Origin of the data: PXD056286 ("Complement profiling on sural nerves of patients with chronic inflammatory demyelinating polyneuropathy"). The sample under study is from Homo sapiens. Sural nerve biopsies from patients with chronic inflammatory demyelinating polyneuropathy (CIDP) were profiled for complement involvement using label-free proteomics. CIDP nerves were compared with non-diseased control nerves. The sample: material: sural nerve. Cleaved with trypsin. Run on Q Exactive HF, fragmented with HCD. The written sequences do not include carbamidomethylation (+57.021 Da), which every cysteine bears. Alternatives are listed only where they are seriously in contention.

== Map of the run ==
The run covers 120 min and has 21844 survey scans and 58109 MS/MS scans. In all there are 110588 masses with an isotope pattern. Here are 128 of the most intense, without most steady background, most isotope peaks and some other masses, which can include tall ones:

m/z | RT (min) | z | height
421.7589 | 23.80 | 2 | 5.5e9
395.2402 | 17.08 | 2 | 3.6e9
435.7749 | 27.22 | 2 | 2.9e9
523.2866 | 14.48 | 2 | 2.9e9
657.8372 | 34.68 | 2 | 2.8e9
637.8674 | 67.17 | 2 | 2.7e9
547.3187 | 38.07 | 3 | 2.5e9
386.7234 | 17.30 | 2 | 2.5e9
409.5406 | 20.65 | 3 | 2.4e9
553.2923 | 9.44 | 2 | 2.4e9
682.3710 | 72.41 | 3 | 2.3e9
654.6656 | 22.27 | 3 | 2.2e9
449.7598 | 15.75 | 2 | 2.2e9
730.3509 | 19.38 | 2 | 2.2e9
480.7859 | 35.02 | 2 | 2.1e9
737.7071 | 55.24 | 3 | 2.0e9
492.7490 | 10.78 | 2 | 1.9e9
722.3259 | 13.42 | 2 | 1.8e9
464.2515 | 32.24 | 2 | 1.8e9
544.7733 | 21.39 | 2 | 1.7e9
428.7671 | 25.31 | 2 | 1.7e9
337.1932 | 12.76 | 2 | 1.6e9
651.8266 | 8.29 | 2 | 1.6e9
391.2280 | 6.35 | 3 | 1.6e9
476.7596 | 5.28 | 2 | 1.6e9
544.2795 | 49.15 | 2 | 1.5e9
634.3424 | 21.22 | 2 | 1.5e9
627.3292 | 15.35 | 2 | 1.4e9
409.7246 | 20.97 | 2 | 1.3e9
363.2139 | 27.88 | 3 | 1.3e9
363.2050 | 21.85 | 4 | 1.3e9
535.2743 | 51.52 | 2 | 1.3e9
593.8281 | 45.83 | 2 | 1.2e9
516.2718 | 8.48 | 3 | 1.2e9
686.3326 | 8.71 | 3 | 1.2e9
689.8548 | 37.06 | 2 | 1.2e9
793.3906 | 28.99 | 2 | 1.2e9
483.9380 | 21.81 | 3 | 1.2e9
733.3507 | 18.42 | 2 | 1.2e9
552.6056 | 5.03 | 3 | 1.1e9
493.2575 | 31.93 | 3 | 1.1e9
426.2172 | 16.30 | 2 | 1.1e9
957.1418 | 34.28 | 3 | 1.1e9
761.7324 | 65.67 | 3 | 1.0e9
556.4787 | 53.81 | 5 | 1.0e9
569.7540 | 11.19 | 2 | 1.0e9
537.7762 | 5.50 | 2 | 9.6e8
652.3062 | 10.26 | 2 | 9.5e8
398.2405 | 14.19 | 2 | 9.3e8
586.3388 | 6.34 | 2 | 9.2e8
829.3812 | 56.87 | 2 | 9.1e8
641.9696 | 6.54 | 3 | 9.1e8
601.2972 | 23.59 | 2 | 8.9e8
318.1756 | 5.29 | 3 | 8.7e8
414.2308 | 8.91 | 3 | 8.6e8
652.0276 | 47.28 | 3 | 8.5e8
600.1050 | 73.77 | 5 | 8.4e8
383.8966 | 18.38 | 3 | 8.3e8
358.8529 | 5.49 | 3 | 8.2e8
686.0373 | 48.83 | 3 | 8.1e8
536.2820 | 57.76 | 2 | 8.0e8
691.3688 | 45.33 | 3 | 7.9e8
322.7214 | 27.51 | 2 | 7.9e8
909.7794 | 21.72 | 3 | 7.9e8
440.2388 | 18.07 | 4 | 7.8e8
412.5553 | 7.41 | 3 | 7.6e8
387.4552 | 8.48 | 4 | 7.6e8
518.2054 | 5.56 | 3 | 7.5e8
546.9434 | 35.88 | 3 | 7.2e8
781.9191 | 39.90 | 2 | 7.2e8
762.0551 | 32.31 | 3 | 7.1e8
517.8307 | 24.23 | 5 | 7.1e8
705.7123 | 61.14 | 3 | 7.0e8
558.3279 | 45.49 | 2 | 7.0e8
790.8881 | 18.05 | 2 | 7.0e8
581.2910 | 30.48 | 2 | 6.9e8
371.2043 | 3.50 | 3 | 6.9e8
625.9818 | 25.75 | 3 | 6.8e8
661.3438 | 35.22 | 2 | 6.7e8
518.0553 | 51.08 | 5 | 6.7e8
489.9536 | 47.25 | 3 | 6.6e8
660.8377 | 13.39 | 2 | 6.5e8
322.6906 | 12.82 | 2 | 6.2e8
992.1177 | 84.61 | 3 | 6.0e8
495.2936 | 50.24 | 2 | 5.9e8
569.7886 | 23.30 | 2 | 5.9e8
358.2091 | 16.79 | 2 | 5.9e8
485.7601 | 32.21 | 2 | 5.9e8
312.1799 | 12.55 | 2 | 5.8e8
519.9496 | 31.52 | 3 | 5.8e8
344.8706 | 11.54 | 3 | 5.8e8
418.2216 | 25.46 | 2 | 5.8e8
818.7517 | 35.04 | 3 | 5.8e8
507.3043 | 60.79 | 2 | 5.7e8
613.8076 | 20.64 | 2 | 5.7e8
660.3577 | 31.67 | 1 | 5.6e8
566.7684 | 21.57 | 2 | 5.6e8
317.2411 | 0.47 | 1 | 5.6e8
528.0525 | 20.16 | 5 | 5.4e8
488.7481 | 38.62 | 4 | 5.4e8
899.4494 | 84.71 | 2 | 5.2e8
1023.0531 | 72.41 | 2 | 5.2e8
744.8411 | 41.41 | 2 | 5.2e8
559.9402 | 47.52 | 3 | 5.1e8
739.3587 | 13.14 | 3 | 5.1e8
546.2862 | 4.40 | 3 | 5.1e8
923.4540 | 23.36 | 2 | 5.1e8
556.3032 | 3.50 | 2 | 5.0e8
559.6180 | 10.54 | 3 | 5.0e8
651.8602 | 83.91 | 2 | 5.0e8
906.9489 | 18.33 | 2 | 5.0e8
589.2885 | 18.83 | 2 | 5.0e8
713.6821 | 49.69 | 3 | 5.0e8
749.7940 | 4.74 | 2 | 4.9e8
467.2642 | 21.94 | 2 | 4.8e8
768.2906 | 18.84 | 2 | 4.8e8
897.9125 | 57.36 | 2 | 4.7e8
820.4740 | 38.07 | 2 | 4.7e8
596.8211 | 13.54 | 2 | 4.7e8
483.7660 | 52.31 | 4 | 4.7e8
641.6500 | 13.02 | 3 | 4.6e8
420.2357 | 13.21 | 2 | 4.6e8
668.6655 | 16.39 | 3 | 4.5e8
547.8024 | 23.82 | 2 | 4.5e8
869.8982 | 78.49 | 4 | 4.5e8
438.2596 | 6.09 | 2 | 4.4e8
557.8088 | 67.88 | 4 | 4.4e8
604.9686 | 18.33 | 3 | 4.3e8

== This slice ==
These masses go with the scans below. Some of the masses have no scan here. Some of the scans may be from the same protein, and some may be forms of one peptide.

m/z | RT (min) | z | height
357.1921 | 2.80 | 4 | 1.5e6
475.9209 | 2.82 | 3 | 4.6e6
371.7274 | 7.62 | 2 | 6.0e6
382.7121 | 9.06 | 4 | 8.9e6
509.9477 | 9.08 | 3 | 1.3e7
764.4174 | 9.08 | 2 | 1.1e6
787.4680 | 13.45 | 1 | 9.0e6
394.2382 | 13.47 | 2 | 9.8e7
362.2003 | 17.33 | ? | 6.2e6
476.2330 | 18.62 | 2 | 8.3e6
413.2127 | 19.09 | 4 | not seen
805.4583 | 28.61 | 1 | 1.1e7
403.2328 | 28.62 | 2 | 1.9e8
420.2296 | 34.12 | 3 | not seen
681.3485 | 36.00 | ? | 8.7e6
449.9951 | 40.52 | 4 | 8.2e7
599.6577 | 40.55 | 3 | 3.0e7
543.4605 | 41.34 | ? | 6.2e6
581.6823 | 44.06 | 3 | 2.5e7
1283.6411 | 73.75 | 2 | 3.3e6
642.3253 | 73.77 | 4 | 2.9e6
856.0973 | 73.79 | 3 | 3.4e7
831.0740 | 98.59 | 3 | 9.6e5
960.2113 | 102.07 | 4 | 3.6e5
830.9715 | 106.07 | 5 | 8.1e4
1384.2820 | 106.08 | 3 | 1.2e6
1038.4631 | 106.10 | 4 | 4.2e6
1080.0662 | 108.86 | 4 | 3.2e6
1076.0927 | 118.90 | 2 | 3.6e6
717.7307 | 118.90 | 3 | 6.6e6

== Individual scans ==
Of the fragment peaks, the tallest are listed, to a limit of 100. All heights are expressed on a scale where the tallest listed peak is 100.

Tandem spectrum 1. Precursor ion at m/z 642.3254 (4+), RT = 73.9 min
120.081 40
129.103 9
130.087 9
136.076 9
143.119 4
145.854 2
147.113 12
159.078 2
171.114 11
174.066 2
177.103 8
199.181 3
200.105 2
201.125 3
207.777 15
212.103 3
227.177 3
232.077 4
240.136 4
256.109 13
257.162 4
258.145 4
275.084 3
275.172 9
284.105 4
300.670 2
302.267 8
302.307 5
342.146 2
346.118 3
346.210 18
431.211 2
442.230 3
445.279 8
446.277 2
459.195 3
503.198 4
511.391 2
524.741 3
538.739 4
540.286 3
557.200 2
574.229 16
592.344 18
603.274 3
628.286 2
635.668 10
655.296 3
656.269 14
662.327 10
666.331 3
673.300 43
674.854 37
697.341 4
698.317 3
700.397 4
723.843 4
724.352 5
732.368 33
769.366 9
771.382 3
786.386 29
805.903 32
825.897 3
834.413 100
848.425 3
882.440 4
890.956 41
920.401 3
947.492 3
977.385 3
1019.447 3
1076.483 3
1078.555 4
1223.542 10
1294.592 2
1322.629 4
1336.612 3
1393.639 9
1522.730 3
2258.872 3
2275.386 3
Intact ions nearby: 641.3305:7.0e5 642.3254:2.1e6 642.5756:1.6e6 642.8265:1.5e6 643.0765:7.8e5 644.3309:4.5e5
What each peak is: 147.113: y(1), 275.172: y(2), 346.210: y(3), 445.279: y(4), 592.344: y(5), 674.854: y(12)²⁺, 732.368: y(13)²⁺, 805.903: y(14)²⁺, 834.413: y(15)²⁺, 890.956: y(16)²⁺, 947.492: y(17)²⁺, 232.077: b(2), 346.118: b(3), 574.229: b(5), 673.300: b(6), 786.386: b(7), 129.103: y(1)-H2O, 130.087: y(1)-NH3, 257.162: y(2)-H2O, 258.145: y(2)-NH3, 666.331: y(12)-NH3²⁺, 825.897: y(15)-NH3²⁺, 557.200: b(5)-NH3, 655.296: b(6)-H2O, 656.269: b(6)-NH3, 769.366: b(7)-NH3, 882.440: b(8)-NH3, 143.119: internal LG-CO, 171.114: internal LG, 199.181: internal IL-CO, 200.105: internal AQ, 227.177: internal IL, 442.230: internal NLDV, 120.081: imm(F)
Possible identities:
  ACNLDVILGFDGSRDQNVFVAQK (high)

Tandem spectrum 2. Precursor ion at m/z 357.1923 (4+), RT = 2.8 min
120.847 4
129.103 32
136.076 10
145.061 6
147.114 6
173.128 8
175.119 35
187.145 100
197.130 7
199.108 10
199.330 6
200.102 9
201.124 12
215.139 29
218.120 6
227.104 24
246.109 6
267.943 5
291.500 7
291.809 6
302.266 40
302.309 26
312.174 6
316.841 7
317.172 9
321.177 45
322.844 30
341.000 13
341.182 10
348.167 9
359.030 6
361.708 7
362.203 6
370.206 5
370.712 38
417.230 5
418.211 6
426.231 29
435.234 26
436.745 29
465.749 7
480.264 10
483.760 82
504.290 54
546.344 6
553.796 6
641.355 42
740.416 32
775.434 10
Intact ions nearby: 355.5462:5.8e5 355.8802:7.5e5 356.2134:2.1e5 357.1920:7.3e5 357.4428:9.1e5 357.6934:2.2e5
What each peak is: 175.119: y(1), 504.290: y(4), 641.355: y(5), 321.177: y(5)²⁺, 740.416: y(6), 370.712: y(6)²⁺, 435.234: y(7)²⁺, 483.760: y(8)²⁺, 322.844: y(8)³⁺, 215.139: b(2), 312.174: y(5)-H2O²⁺, 361.708: y(6)-H2O²⁺, 362.203: y(6)-NH3²⁺, 426.231: y(7)-H2O²⁺, 197.130: b(2)-H2O, 341.182: b(4)-H2O, 187.145: a(2), 145.061: internal SG, 173.128: internal LS-CO, 199.108: internal TP, 201.124: internal LS, 227.104: internal PE, 246.109: internal SGT
Possible identities:
  TLSGTPEVHSNKR (high)

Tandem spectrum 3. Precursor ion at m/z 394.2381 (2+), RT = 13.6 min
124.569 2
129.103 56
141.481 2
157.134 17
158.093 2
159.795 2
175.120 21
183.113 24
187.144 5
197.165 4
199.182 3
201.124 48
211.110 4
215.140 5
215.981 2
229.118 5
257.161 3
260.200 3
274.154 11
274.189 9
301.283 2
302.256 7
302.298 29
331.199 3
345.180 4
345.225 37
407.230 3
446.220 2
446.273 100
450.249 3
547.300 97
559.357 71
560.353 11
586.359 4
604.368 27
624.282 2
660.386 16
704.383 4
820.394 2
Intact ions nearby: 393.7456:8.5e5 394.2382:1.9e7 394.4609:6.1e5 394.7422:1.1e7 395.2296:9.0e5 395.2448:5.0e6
What each peak is: 175.120: y(1), 274.189: y(2), 345.225: y(3), 446.273: y(4), 559.357: y(5), 229.118: b(2), 158.093: y(1)-NH3, 257.161: y(2)-NH3, 211.110: b(2)-H2O, 201.124: a(2), 187.144: internal IT-CO, 215.140: internal IT
Possible identities:
  EVITAVR (high)

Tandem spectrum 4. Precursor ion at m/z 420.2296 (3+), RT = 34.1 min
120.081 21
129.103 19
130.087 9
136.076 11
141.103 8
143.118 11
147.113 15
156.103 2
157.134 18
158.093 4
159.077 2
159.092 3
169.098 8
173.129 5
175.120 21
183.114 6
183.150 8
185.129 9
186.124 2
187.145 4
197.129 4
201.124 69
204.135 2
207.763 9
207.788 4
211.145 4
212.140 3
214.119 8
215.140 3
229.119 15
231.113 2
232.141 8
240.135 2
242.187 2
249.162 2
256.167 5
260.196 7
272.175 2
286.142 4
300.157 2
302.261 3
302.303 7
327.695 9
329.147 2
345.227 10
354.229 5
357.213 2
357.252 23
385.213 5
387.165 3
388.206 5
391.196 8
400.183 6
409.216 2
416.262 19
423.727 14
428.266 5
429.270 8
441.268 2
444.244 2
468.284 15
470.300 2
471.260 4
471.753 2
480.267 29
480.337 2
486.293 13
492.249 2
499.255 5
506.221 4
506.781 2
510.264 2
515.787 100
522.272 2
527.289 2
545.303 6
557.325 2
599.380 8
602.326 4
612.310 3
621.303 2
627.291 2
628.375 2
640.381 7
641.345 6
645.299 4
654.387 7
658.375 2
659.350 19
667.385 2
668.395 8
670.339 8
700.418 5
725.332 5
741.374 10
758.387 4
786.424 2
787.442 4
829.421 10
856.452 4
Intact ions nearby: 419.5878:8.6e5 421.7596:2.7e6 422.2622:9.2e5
What each peak is: 175.120: y(1), 391.196: y(3), 506.221: y(4), 388.206: y(6)²⁺, 423.727: y(7)²⁺, 480.267: y(8)²⁺, 515.787: y(9)²⁺, 229.119: b(2), 300.157: b(3), 158.093: y(1)-NH3, 645.299: y(5)-NH3, 758.387: y(6)-NH3, 829.421: y(7)-NH3, 471.260: y(8)-H2O²⁺, 471.753: y(8)-NH3²⁺, 506.781: y(9)-H2O²⁺, 201.124: a(2), 256.167: internal ALA
Possible identities:
  DLALAIRDSER (high)
Probably mixed in: VNVDAVGGEALGR (3+, m/z 419.56): 214.119: b(2), 232.141: y(2), 345.227: y(3), 416.262: y(4), 499.255: b(5), 545.303: y(5), 602.326: y(6), 659.350: y(7)

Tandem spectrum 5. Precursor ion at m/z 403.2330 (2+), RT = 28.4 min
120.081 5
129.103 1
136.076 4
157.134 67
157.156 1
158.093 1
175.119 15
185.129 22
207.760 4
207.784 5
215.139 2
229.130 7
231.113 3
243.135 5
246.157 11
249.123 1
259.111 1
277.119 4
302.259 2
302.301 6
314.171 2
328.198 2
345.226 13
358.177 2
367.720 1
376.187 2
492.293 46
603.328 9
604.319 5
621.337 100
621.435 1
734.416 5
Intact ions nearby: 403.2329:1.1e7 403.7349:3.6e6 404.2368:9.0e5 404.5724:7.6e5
What each peak is: 175.119: y(1), 246.157: y(2), 345.226: y(3), 492.293: y(4), 621.337: y(5), 734.416: y(6), 185.129: b(2), 314.171: b(3), 158.093: y(1)-NH3, 229.130: y(2)-NH3, 328.198: y(3)-NH3, 603.328: y(5)-H2O, 157.134: a(2), 215.139: internal LE-CO, 243.135: internal LE, 249.123: internal EF-CO, 277.119: internal EF, 358.177: internal EFV-H2O, 376.187: internal EFV, 120.081: imm(F)
Possible identities:
  ALEFVAR (high)

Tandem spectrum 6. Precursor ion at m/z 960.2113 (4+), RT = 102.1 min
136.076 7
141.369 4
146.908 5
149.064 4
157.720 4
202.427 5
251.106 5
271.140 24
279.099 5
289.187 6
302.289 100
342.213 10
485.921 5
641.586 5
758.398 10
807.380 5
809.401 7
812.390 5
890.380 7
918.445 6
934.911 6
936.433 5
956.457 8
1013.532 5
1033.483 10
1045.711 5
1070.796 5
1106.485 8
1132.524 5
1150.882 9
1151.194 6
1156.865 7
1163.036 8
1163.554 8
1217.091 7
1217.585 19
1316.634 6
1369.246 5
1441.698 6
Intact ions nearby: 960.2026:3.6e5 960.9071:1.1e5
What each peak is: 289.187: y(3), 758.398: y(8), 918.445: y(9), 934.911: y(17)²⁺, 1106.485: y(20)²⁺, 1163.036: y(21)²⁺, 271.140: b(3), 956.457: b(9), 1033.483: y(19)-NH3²⁺, 809.401: b(8)-H2O
Possible identities:
  VGNVQELSELSEQVLETLHDAM(+15.99)HETLCPGVTDAAK isolated at M+1 (very low)
  VGNVQELSELSEQ(+0.98)VLETLHDAM(+15.99)HETLCPGVTDAAK (very low)
  VGNVQ(+0.98)ELSELSEQVLETLHDAM(+15.99)HETLCPGVTDAAK (very low)

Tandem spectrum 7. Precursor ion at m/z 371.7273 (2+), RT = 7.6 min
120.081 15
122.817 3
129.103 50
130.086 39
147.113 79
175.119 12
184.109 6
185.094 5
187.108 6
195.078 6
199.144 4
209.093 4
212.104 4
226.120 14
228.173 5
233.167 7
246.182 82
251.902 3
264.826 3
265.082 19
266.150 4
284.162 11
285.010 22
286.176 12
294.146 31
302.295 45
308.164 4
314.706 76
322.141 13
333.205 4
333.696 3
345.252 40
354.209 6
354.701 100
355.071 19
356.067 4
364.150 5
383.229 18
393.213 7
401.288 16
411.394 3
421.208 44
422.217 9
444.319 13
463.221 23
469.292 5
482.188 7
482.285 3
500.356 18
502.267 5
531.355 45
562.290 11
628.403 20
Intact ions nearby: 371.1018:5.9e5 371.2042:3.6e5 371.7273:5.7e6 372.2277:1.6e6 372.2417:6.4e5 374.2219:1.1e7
What each peak is: 147.113: y(1), 246.182: y(2), 345.252: y(3), 444.319: y(4), 531.355: y(5), 628.403: y(6), 314.706: y(6)²⁺, 212.104: b(2), 129.103: y(1)-H2O, 130.086: y(1)-NH3, 228.173: y(2)-H2O, 195.078: b(2)-NH3, 184.109: a(2), 185.094: internal PS, 187.108: internal SV, 199.144: internal VV, 266.150: internal PSV-H2O, 284.162: internal PSV, 286.176: internal SVV, 383.229: internal PSVV
Possible identities:
  NPSVVVK (high)

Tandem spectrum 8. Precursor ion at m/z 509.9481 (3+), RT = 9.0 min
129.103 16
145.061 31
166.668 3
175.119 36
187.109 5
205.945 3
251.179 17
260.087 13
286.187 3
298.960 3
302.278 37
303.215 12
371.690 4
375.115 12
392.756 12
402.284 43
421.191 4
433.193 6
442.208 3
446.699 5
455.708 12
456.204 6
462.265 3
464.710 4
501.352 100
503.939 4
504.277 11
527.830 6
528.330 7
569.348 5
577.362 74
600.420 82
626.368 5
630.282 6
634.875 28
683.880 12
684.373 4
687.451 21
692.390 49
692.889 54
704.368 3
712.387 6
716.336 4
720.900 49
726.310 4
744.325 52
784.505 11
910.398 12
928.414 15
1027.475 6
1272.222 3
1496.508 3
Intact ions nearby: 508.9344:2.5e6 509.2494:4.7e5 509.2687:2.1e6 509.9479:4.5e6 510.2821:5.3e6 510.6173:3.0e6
What each peak is: 175.119: y(1), 303.215: y(2), 402.284: y(3), 501.352: y(4), 251.179: y(4)²⁺, 600.420: y(5), 687.451: y(6), 784.505: y(7), 392.756: y(7)²⁺, 527.830: y(9)²⁺, 577.362: y(10)²⁺, 634.875: y(11)²⁺, 692.390: y(12)²⁺, 720.900: y(13)²⁺, 145.061: b(2), 260.087: b(3), 375.115: b(4), 630.282: b(6), 744.325: b(7), 421.191: b(8)²⁺, 928.414: b(9), 464.710: b(9)²⁺, 1027.475: b(10), 286.187: y(2)-NH3, 626.368: y(11)-NH3²⁺, 683.880: y(12)-NH3²⁺, 712.387: y(13)-NH3²⁺, 910.398: b(9)-H2O, 455.708: b(9)-H2O²⁺, 716.336: a(7), 503.939: parent-H2O³⁺, 187.109: internal SV, 528.330: y(9)²⁺ iso1, 692.889: y(12)²⁺ iso1
Possible identities:
  SGDDVRNPSVVVKR (high)

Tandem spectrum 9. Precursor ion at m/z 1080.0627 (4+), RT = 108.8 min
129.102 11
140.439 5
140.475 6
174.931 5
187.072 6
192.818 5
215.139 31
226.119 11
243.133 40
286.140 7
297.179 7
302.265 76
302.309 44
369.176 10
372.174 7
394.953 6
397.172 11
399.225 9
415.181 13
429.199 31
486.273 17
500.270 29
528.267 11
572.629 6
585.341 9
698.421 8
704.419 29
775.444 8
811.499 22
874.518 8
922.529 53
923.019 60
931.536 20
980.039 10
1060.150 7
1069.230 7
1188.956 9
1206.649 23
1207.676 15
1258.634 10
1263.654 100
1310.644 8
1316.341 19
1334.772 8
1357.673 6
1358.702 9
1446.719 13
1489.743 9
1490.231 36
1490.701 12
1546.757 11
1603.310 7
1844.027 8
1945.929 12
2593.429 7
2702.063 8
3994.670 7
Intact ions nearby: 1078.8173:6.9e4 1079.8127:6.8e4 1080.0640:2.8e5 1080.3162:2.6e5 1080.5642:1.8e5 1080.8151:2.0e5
What each peak is: no assignments
Possible identities: unknown

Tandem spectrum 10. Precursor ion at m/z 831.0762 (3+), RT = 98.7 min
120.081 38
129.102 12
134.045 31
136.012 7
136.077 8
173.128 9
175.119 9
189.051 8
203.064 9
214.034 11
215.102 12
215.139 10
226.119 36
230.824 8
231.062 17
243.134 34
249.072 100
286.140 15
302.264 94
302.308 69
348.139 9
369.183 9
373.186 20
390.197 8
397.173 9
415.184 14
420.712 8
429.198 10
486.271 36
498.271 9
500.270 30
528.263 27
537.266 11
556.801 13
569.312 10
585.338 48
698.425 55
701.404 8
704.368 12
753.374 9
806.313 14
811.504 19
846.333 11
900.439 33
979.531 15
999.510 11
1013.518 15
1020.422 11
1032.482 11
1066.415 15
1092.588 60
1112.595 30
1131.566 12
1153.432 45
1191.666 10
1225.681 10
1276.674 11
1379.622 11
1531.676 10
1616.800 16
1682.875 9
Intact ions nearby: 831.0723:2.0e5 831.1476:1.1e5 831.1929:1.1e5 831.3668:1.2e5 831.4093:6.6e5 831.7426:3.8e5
What each peak is: 134.045: y(1), 249.072: y(2), 348.139: y(3), 1066.415: y(10), 1153.432: y(11), 1379.622: y(13), 243.134: b(2), 429.198: b(4), 528.263: b(5), 753.374: b(7), 900.439: b(8), 1013.518: b(9), 1112.595: b(10), 1225.681: b(11), 231.062: y(2)-H2O, 999.510: b(19)-NH3²⁺, 215.139: a(2), 500.270: a(5), 286.140: internal EGV, 373.186: internal PQF, 415.184: internal EEGV, 486.271: internal PQFL, 585.338: internal PQFLV, 698.425: internal PQFLVL, 120.081: imm(F)
Possible identities:
  IEEGVPQFLVLISSGKSDDEVDD (high)

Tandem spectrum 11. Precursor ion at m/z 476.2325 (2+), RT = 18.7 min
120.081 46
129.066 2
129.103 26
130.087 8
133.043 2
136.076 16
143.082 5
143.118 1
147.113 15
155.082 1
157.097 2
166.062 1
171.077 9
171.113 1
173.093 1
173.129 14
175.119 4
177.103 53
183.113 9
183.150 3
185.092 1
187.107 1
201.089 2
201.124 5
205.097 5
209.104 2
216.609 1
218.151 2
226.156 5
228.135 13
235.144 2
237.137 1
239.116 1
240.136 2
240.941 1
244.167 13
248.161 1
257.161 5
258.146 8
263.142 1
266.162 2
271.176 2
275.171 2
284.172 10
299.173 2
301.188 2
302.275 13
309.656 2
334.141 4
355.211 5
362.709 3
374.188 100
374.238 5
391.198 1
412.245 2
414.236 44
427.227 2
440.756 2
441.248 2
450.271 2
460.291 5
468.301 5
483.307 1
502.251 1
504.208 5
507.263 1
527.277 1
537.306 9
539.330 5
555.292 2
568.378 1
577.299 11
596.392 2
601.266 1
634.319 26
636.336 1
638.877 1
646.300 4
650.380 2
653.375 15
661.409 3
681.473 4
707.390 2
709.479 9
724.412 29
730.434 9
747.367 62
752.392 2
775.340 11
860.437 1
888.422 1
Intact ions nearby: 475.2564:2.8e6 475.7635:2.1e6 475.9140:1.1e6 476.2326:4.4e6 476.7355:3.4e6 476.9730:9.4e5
What each peak is: 147.113: y(1), 244.167: y(2), 301.188: y(3), 414.236: y(4), 577.299: y(5), 634.319: y(6), 747.367: y(7), 374.188: y(7)²⁺, 205.097: b(2), 129.103: y(1)-H2O, 130.087: y(1)-NH3, 226.156: y(2)-H2O, 177.103: a(2), 143.082: internal P(+15.99)G-CO, 155.082: internal GP, 171.077: internal P(+15.99)G, 334.141: internal P(+15.99)GY, 504.208: internal P(+15.99)GYP(+15.99)G, 601.266: internal P(+15.99)GYP(+15.99)GP, 120.081: imm(F), 136.076: imm(Y)
Possible identities:
  GFP(+15.99)GYP(+15.99)GPK (fairly high)

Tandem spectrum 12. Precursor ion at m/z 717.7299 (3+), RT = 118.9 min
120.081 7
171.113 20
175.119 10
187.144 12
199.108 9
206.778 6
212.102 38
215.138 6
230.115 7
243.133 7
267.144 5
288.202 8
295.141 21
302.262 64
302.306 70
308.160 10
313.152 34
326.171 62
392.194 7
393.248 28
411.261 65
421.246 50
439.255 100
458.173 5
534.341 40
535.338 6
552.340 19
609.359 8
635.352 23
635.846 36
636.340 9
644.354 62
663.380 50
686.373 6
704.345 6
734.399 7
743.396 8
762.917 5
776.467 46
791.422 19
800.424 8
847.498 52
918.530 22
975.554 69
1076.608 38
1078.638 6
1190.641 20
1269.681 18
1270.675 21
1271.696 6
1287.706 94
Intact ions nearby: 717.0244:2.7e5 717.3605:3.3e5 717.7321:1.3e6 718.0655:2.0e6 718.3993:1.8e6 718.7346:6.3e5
What each peak is: 175.119: y(1), 288.202: y(2), 534.341: y(4), 663.380: y(5), 776.467: y(6), 847.498: y(7), 918.530: y(8), 975.554: y(9), 1076.608: y(10), 1190.641: y(11), 1287.706: y(12), 644.354: y(12)²⁺, 743.396: y(14)²⁺, 800.424: y(16)²⁺, 326.171: b(3), 439.255: b(4), 552.340: b(5), 609.359: b(6), 1269.681: y(12)-H2O, 1270.675: y(12)-NH3, 635.352: y(12)-H2O²⁺, 635.846: y(12)-NH3²⁺, 686.373: y(13)-NH3²⁺, 734.399: y(14)-H2O²⁺, 762.917: y(15)-H2O²⁺, 791.422: y(16)-H2O²⁺, 308.160: b(3)-H2O, 421.246: b(4)-H2O, 411.261: a(4), 171.113: internal LG, 187.144: internal LT-CO, 199.108: internal PT, 212.102: internal PN, 215.138: internal LT, 230.115: internal TGA, 243.133: internal LE, 295.141: internal TPN-H2O, 313.152: internal TPN, 120.081: imm(F)
Possible identities:
  (-17.03)-QLTLLGGPTPNTGAALEFVLR (high)

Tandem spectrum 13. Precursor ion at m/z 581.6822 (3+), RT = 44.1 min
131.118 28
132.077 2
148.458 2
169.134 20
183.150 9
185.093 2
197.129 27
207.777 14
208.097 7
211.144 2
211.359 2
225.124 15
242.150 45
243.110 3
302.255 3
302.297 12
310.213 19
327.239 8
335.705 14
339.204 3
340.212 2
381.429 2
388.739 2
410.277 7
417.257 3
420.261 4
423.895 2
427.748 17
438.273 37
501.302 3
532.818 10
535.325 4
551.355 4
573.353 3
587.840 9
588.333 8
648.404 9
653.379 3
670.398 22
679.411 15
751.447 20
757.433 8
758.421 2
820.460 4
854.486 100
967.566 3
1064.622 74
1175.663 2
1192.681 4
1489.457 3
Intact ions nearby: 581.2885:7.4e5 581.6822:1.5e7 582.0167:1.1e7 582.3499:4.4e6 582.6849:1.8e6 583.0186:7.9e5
What each peak is: 417.257: y(4), 573.353: y(6), 670.398: y(7), 335.705: y(7)²⁺, 757.433: y(8), 854.486: y(9), 427.748: y(9)²⁺, 967.566: y(10), 1064.622: y(11), 532.818: y(11)²⁺, 1192.681: y(12), 653.379: y(13)²⁺, 751.447: y(15)²⁺, 501.302: y(15)³⁺, 242.150: b(2), 339.204: b(3), 438.273: b(4), 551.355: b(5), 679.411: b(6), 1175.663: y(12)-NH3, 587.840: y(12)-H2O²⁺, 588.333: y(12)-NH3²⁺, 225.124: b(2)-NH3, 420.261: b(4)-H2O, 410.277: a(4), 169.134: internal PV-CO, 183.150: internal PL-CO, 185.093: internal PS, 197.129: internal PV, 211.144: internal PL, 310.213: internal PVL, 535.325: internal PVLQP, 648.404: internal PVLQPL
Possible identities:
  LQPVLQPLPSPGVGGKR (high)

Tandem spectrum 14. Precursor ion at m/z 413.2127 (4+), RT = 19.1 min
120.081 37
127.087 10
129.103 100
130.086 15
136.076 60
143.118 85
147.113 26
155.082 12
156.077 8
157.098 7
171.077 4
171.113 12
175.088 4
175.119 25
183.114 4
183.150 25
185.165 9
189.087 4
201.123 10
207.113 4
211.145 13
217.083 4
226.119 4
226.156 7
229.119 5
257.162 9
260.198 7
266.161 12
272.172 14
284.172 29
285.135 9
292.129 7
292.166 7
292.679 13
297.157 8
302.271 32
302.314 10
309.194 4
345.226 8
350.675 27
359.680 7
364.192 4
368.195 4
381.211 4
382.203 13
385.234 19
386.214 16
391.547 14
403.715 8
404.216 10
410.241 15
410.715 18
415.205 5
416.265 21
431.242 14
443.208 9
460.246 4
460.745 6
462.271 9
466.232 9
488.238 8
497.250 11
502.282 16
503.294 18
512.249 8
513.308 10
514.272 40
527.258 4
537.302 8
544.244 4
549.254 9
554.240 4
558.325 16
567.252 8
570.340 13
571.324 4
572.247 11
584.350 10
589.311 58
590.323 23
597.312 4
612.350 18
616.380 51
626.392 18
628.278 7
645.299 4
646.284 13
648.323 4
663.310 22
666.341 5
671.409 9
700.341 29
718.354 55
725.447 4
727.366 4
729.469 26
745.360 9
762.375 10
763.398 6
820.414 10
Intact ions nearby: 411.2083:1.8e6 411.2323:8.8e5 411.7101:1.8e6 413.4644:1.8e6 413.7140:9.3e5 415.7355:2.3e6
What each peak is: 147.113: y(1), 284.172: y(2), 431.242: y(3), 502.282: y(4), 589.311: y(5), 718.354: y(6), 359.680: y(6)²⁺, 466.232: y(9)²⁺, 171.113: b(2), 462.271: b(4), 129.103: y(1)-H2O, 130.086: y(1)-NH3, 266.161: y(2)-H2O, 700.341: y(6)-H2O, 350.675: y(6)-H2O²⁺, 143.118: a(2), 443.208: internal SAFH, 120.081: imm(F), 136.076: imm(Y)
Possible identities:
  GLKYQEGGVESAFHK (high)

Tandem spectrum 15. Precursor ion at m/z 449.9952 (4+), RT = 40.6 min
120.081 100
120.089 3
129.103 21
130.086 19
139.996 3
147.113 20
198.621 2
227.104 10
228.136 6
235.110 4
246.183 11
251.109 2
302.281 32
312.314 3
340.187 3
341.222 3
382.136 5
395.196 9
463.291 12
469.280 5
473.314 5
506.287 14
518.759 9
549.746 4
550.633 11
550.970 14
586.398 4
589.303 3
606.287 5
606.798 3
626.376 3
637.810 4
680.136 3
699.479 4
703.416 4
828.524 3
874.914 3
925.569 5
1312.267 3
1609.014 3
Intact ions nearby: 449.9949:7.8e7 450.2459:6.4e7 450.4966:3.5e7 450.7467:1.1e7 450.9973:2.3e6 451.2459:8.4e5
What each peak is: 147.113: y(1), 246.183: y(2), 473.314: y(4), 586.398: y(5), 699.479: y(6), 828.524: y(7), 925.569: y(8), 463.291: y(8)²⁺, 703.416: y(12)²⁺, 469.280: y(12)³⁺, 550.633: y(14)³⁺, 549.746: b(9)²⁺, 606.287: b(10)²⁺, 129.103: y(1)-H2O, 130.086: y(1)-NH3, 626.376: y(11)-NH3²⁺, 235.110: a(2), 227.104: internal PE, 228.136: internal LN, 340.187: internal PEI, 341.222: internal ILN, 382.136: internal DEH, 120.081: imm(F), 550.970: y(14)³⁺ iso1
Possible identities:
  FDEHQSKPEILNLVK (high)

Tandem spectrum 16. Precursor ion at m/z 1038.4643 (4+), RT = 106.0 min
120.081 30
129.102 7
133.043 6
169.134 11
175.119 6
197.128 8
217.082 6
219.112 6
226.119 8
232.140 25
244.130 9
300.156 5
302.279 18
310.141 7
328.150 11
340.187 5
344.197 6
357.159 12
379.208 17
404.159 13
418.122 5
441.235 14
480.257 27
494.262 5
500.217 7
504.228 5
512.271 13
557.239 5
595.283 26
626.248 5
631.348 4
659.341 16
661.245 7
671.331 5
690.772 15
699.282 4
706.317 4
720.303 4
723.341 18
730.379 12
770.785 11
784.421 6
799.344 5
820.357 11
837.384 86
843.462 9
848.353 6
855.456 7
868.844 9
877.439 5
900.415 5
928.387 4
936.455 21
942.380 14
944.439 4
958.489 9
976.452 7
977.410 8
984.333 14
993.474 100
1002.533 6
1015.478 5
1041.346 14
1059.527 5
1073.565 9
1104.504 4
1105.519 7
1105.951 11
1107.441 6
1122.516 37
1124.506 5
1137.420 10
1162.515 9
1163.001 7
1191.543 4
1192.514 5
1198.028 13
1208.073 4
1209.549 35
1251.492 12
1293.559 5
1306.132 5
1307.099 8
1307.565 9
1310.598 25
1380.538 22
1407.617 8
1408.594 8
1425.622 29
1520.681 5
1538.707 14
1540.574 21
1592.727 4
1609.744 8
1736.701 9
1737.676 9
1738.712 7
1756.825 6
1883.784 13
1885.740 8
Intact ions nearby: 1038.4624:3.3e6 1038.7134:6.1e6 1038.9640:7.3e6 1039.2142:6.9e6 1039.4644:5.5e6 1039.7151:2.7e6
What each peak is: 175.119: y(1), 232.140: y(2), 379.208: y(3), 480.257: y(4), 595.283: y(5), 723.341: y(6), 837.384: y(7), 936.455: y(8), 993.474: y(9), 1122.516: y(10), 1209.549: y(11), 1310.598: y(12), 1425.622: y(13), 1538.707: y(14), 1609.744: y(15), 1756.825: y(16), 1208.073: y(22)²⁺, 1306.132: y(24)²⁺, 244.130: b(2), 404.159: b(3), 661.245: b(5), 984.333: b(7), 1041.346: b(8), 1251.492: b(10), 626.248: b(10)²⁺, 1380.538: b(11), 690.772: b(11)²⁺, 1540.574: b(12), 770.785: b(12)²⁺, 1736.701: b(14), 868.844: b(14)²⁺, 942.380: b(15)²⁺, 1105.951: b(18)²⁺, 1198.028: b(20)²⁺, 706.317: y(6)-NH3, 820.357: y(7)-NH3, 976.452: y(9)-NH3, 1104.504: y(10)-H2O, 1191.543: y(11)-H2O, 1192.514: y(11)-NH3, 1293.559: y(12)-NH3, 1407.617: y(13)-H2O, 1408.594: y(13)-NH3, 1520.681: y(14)-H2O, 1592.727: y(15)-NH3, 226.119: b(2)-H2O, 169.134: internal PV-CO, 197.128: internal PV, 217.082: internal DT, 219.112: internal AF, 300.156: internal ALD, 310.141: internal PTE-H2O, 328.150: internal PTE, 340.187: internal PLE, 344.197: internal PVF, 357.159: internal CPV, 418.122: internal CPC, 441.235: internal PTEL, 500.217: internal PLEC, 504.228: internal CPVF, 512.271: internal PTELA, 659.341: internal PTELAF, 120.081: imm(F), 133.043: imm(C(cam))
Possible identities:
  DKCPCCYGPLECPVFPTELAFALDTSEGVNQDTFGR (fairly high)
  KDCPCCYGPLECPVFPTELAFALDTSEGVNQDTFGR (very low)

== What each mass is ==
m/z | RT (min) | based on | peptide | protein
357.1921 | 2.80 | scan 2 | TLSGTPEVHSNKR | COL6A3
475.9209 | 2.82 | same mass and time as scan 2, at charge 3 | TLSGTPEVHSNKR | COL6A3
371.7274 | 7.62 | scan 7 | NPSVVVK | COL6A3
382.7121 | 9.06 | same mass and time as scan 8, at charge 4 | SGDDVRNPSVVVKR | COL6A3
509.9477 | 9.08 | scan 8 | SGDDVRNPSVVVKR | COL6A3
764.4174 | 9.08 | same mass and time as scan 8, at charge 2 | SGDDVRNPSVVVKR | COL6A3
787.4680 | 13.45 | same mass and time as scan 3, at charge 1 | EVITAVR | COL6A3
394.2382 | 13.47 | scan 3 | EVITAVR | COL6A3
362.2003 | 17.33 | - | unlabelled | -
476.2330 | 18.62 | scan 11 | GFP(+15.99)GYP(+15.99)GPK | COL6A3
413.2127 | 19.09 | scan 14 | GLKYQEGGVESAFHK | CAPG
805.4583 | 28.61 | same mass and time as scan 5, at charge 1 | ALEFVAR | COL6A3
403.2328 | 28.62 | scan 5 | ALEFVAR | COL6A3
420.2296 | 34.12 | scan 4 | DLALAIRDSER | CAPG
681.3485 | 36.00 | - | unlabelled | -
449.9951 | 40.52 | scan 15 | FDEHQSKPEILNLVK | COL6A3
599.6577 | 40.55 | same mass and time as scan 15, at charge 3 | FDEHQSKPEILNLVK | COL6A3
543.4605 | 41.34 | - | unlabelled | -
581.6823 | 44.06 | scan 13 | LQPVLQPLPSPGVGGKR | COL6A3
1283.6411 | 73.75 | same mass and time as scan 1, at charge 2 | ACNLDVILGFDGSRDQNVFVAQK | COL6A3
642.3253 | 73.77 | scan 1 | ACNLDVILGFDGSRDQNVFVAQK | COL6A3
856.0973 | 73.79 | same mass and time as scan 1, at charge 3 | ACNLDVILGFDGSRDQNVFVAQK | COL6A3
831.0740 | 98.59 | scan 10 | IEEGVPQFLVLISSGKSDDEVDD | COL6A3
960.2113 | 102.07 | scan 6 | VGNVQELSELSEQVLETLHDAM(+15.99)HETLCPGVTDAAK isolated at M+1 (only a guess) | COL6A3, if the peptide is right
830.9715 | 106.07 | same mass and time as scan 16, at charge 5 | DKCPCCYGPLECPVFPTELAFALDTSEGVNQDTFGR | COL6A3
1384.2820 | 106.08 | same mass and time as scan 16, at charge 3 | DKCPCCYGPLECPVFPTELAFALDTSEGVNQDTFGR | COL6A3
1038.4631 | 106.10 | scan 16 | DKCPCCYGPLECPVFPTELAFALDTSEGVNQDTFGR | COL6A3
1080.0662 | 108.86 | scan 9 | unlabelled | -
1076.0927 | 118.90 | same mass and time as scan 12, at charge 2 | (-17.03)-QLTLLGGPTPNTGAALEFVLR | COL6A3
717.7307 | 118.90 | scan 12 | (-17.03)-QLTLLGGPTPNTGAALEFVLR | COL6A3

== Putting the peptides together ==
- Scans 1, 2, 3, 5, 7, 8, 10, 11, 12, 13, 15 and 16: 12 peptides of Collagen alpha-3(VI) chain (COL6A3, P12111). These scans cover residues 507-513, 626-638, 890-904, 1097-1117, 1144-1157, 1216-1232, 1332-1354, 1519-1525, 1834-1856, 2314-2322 and 2385-2420 of its 3177 residues. Scan 6 may belong here too.
- Scans 4 and 14: 2 peptides of Macrophage-capping protein (CAPG, P40121). These scans cover residues 113-127 and 192-202 of its 348 residues.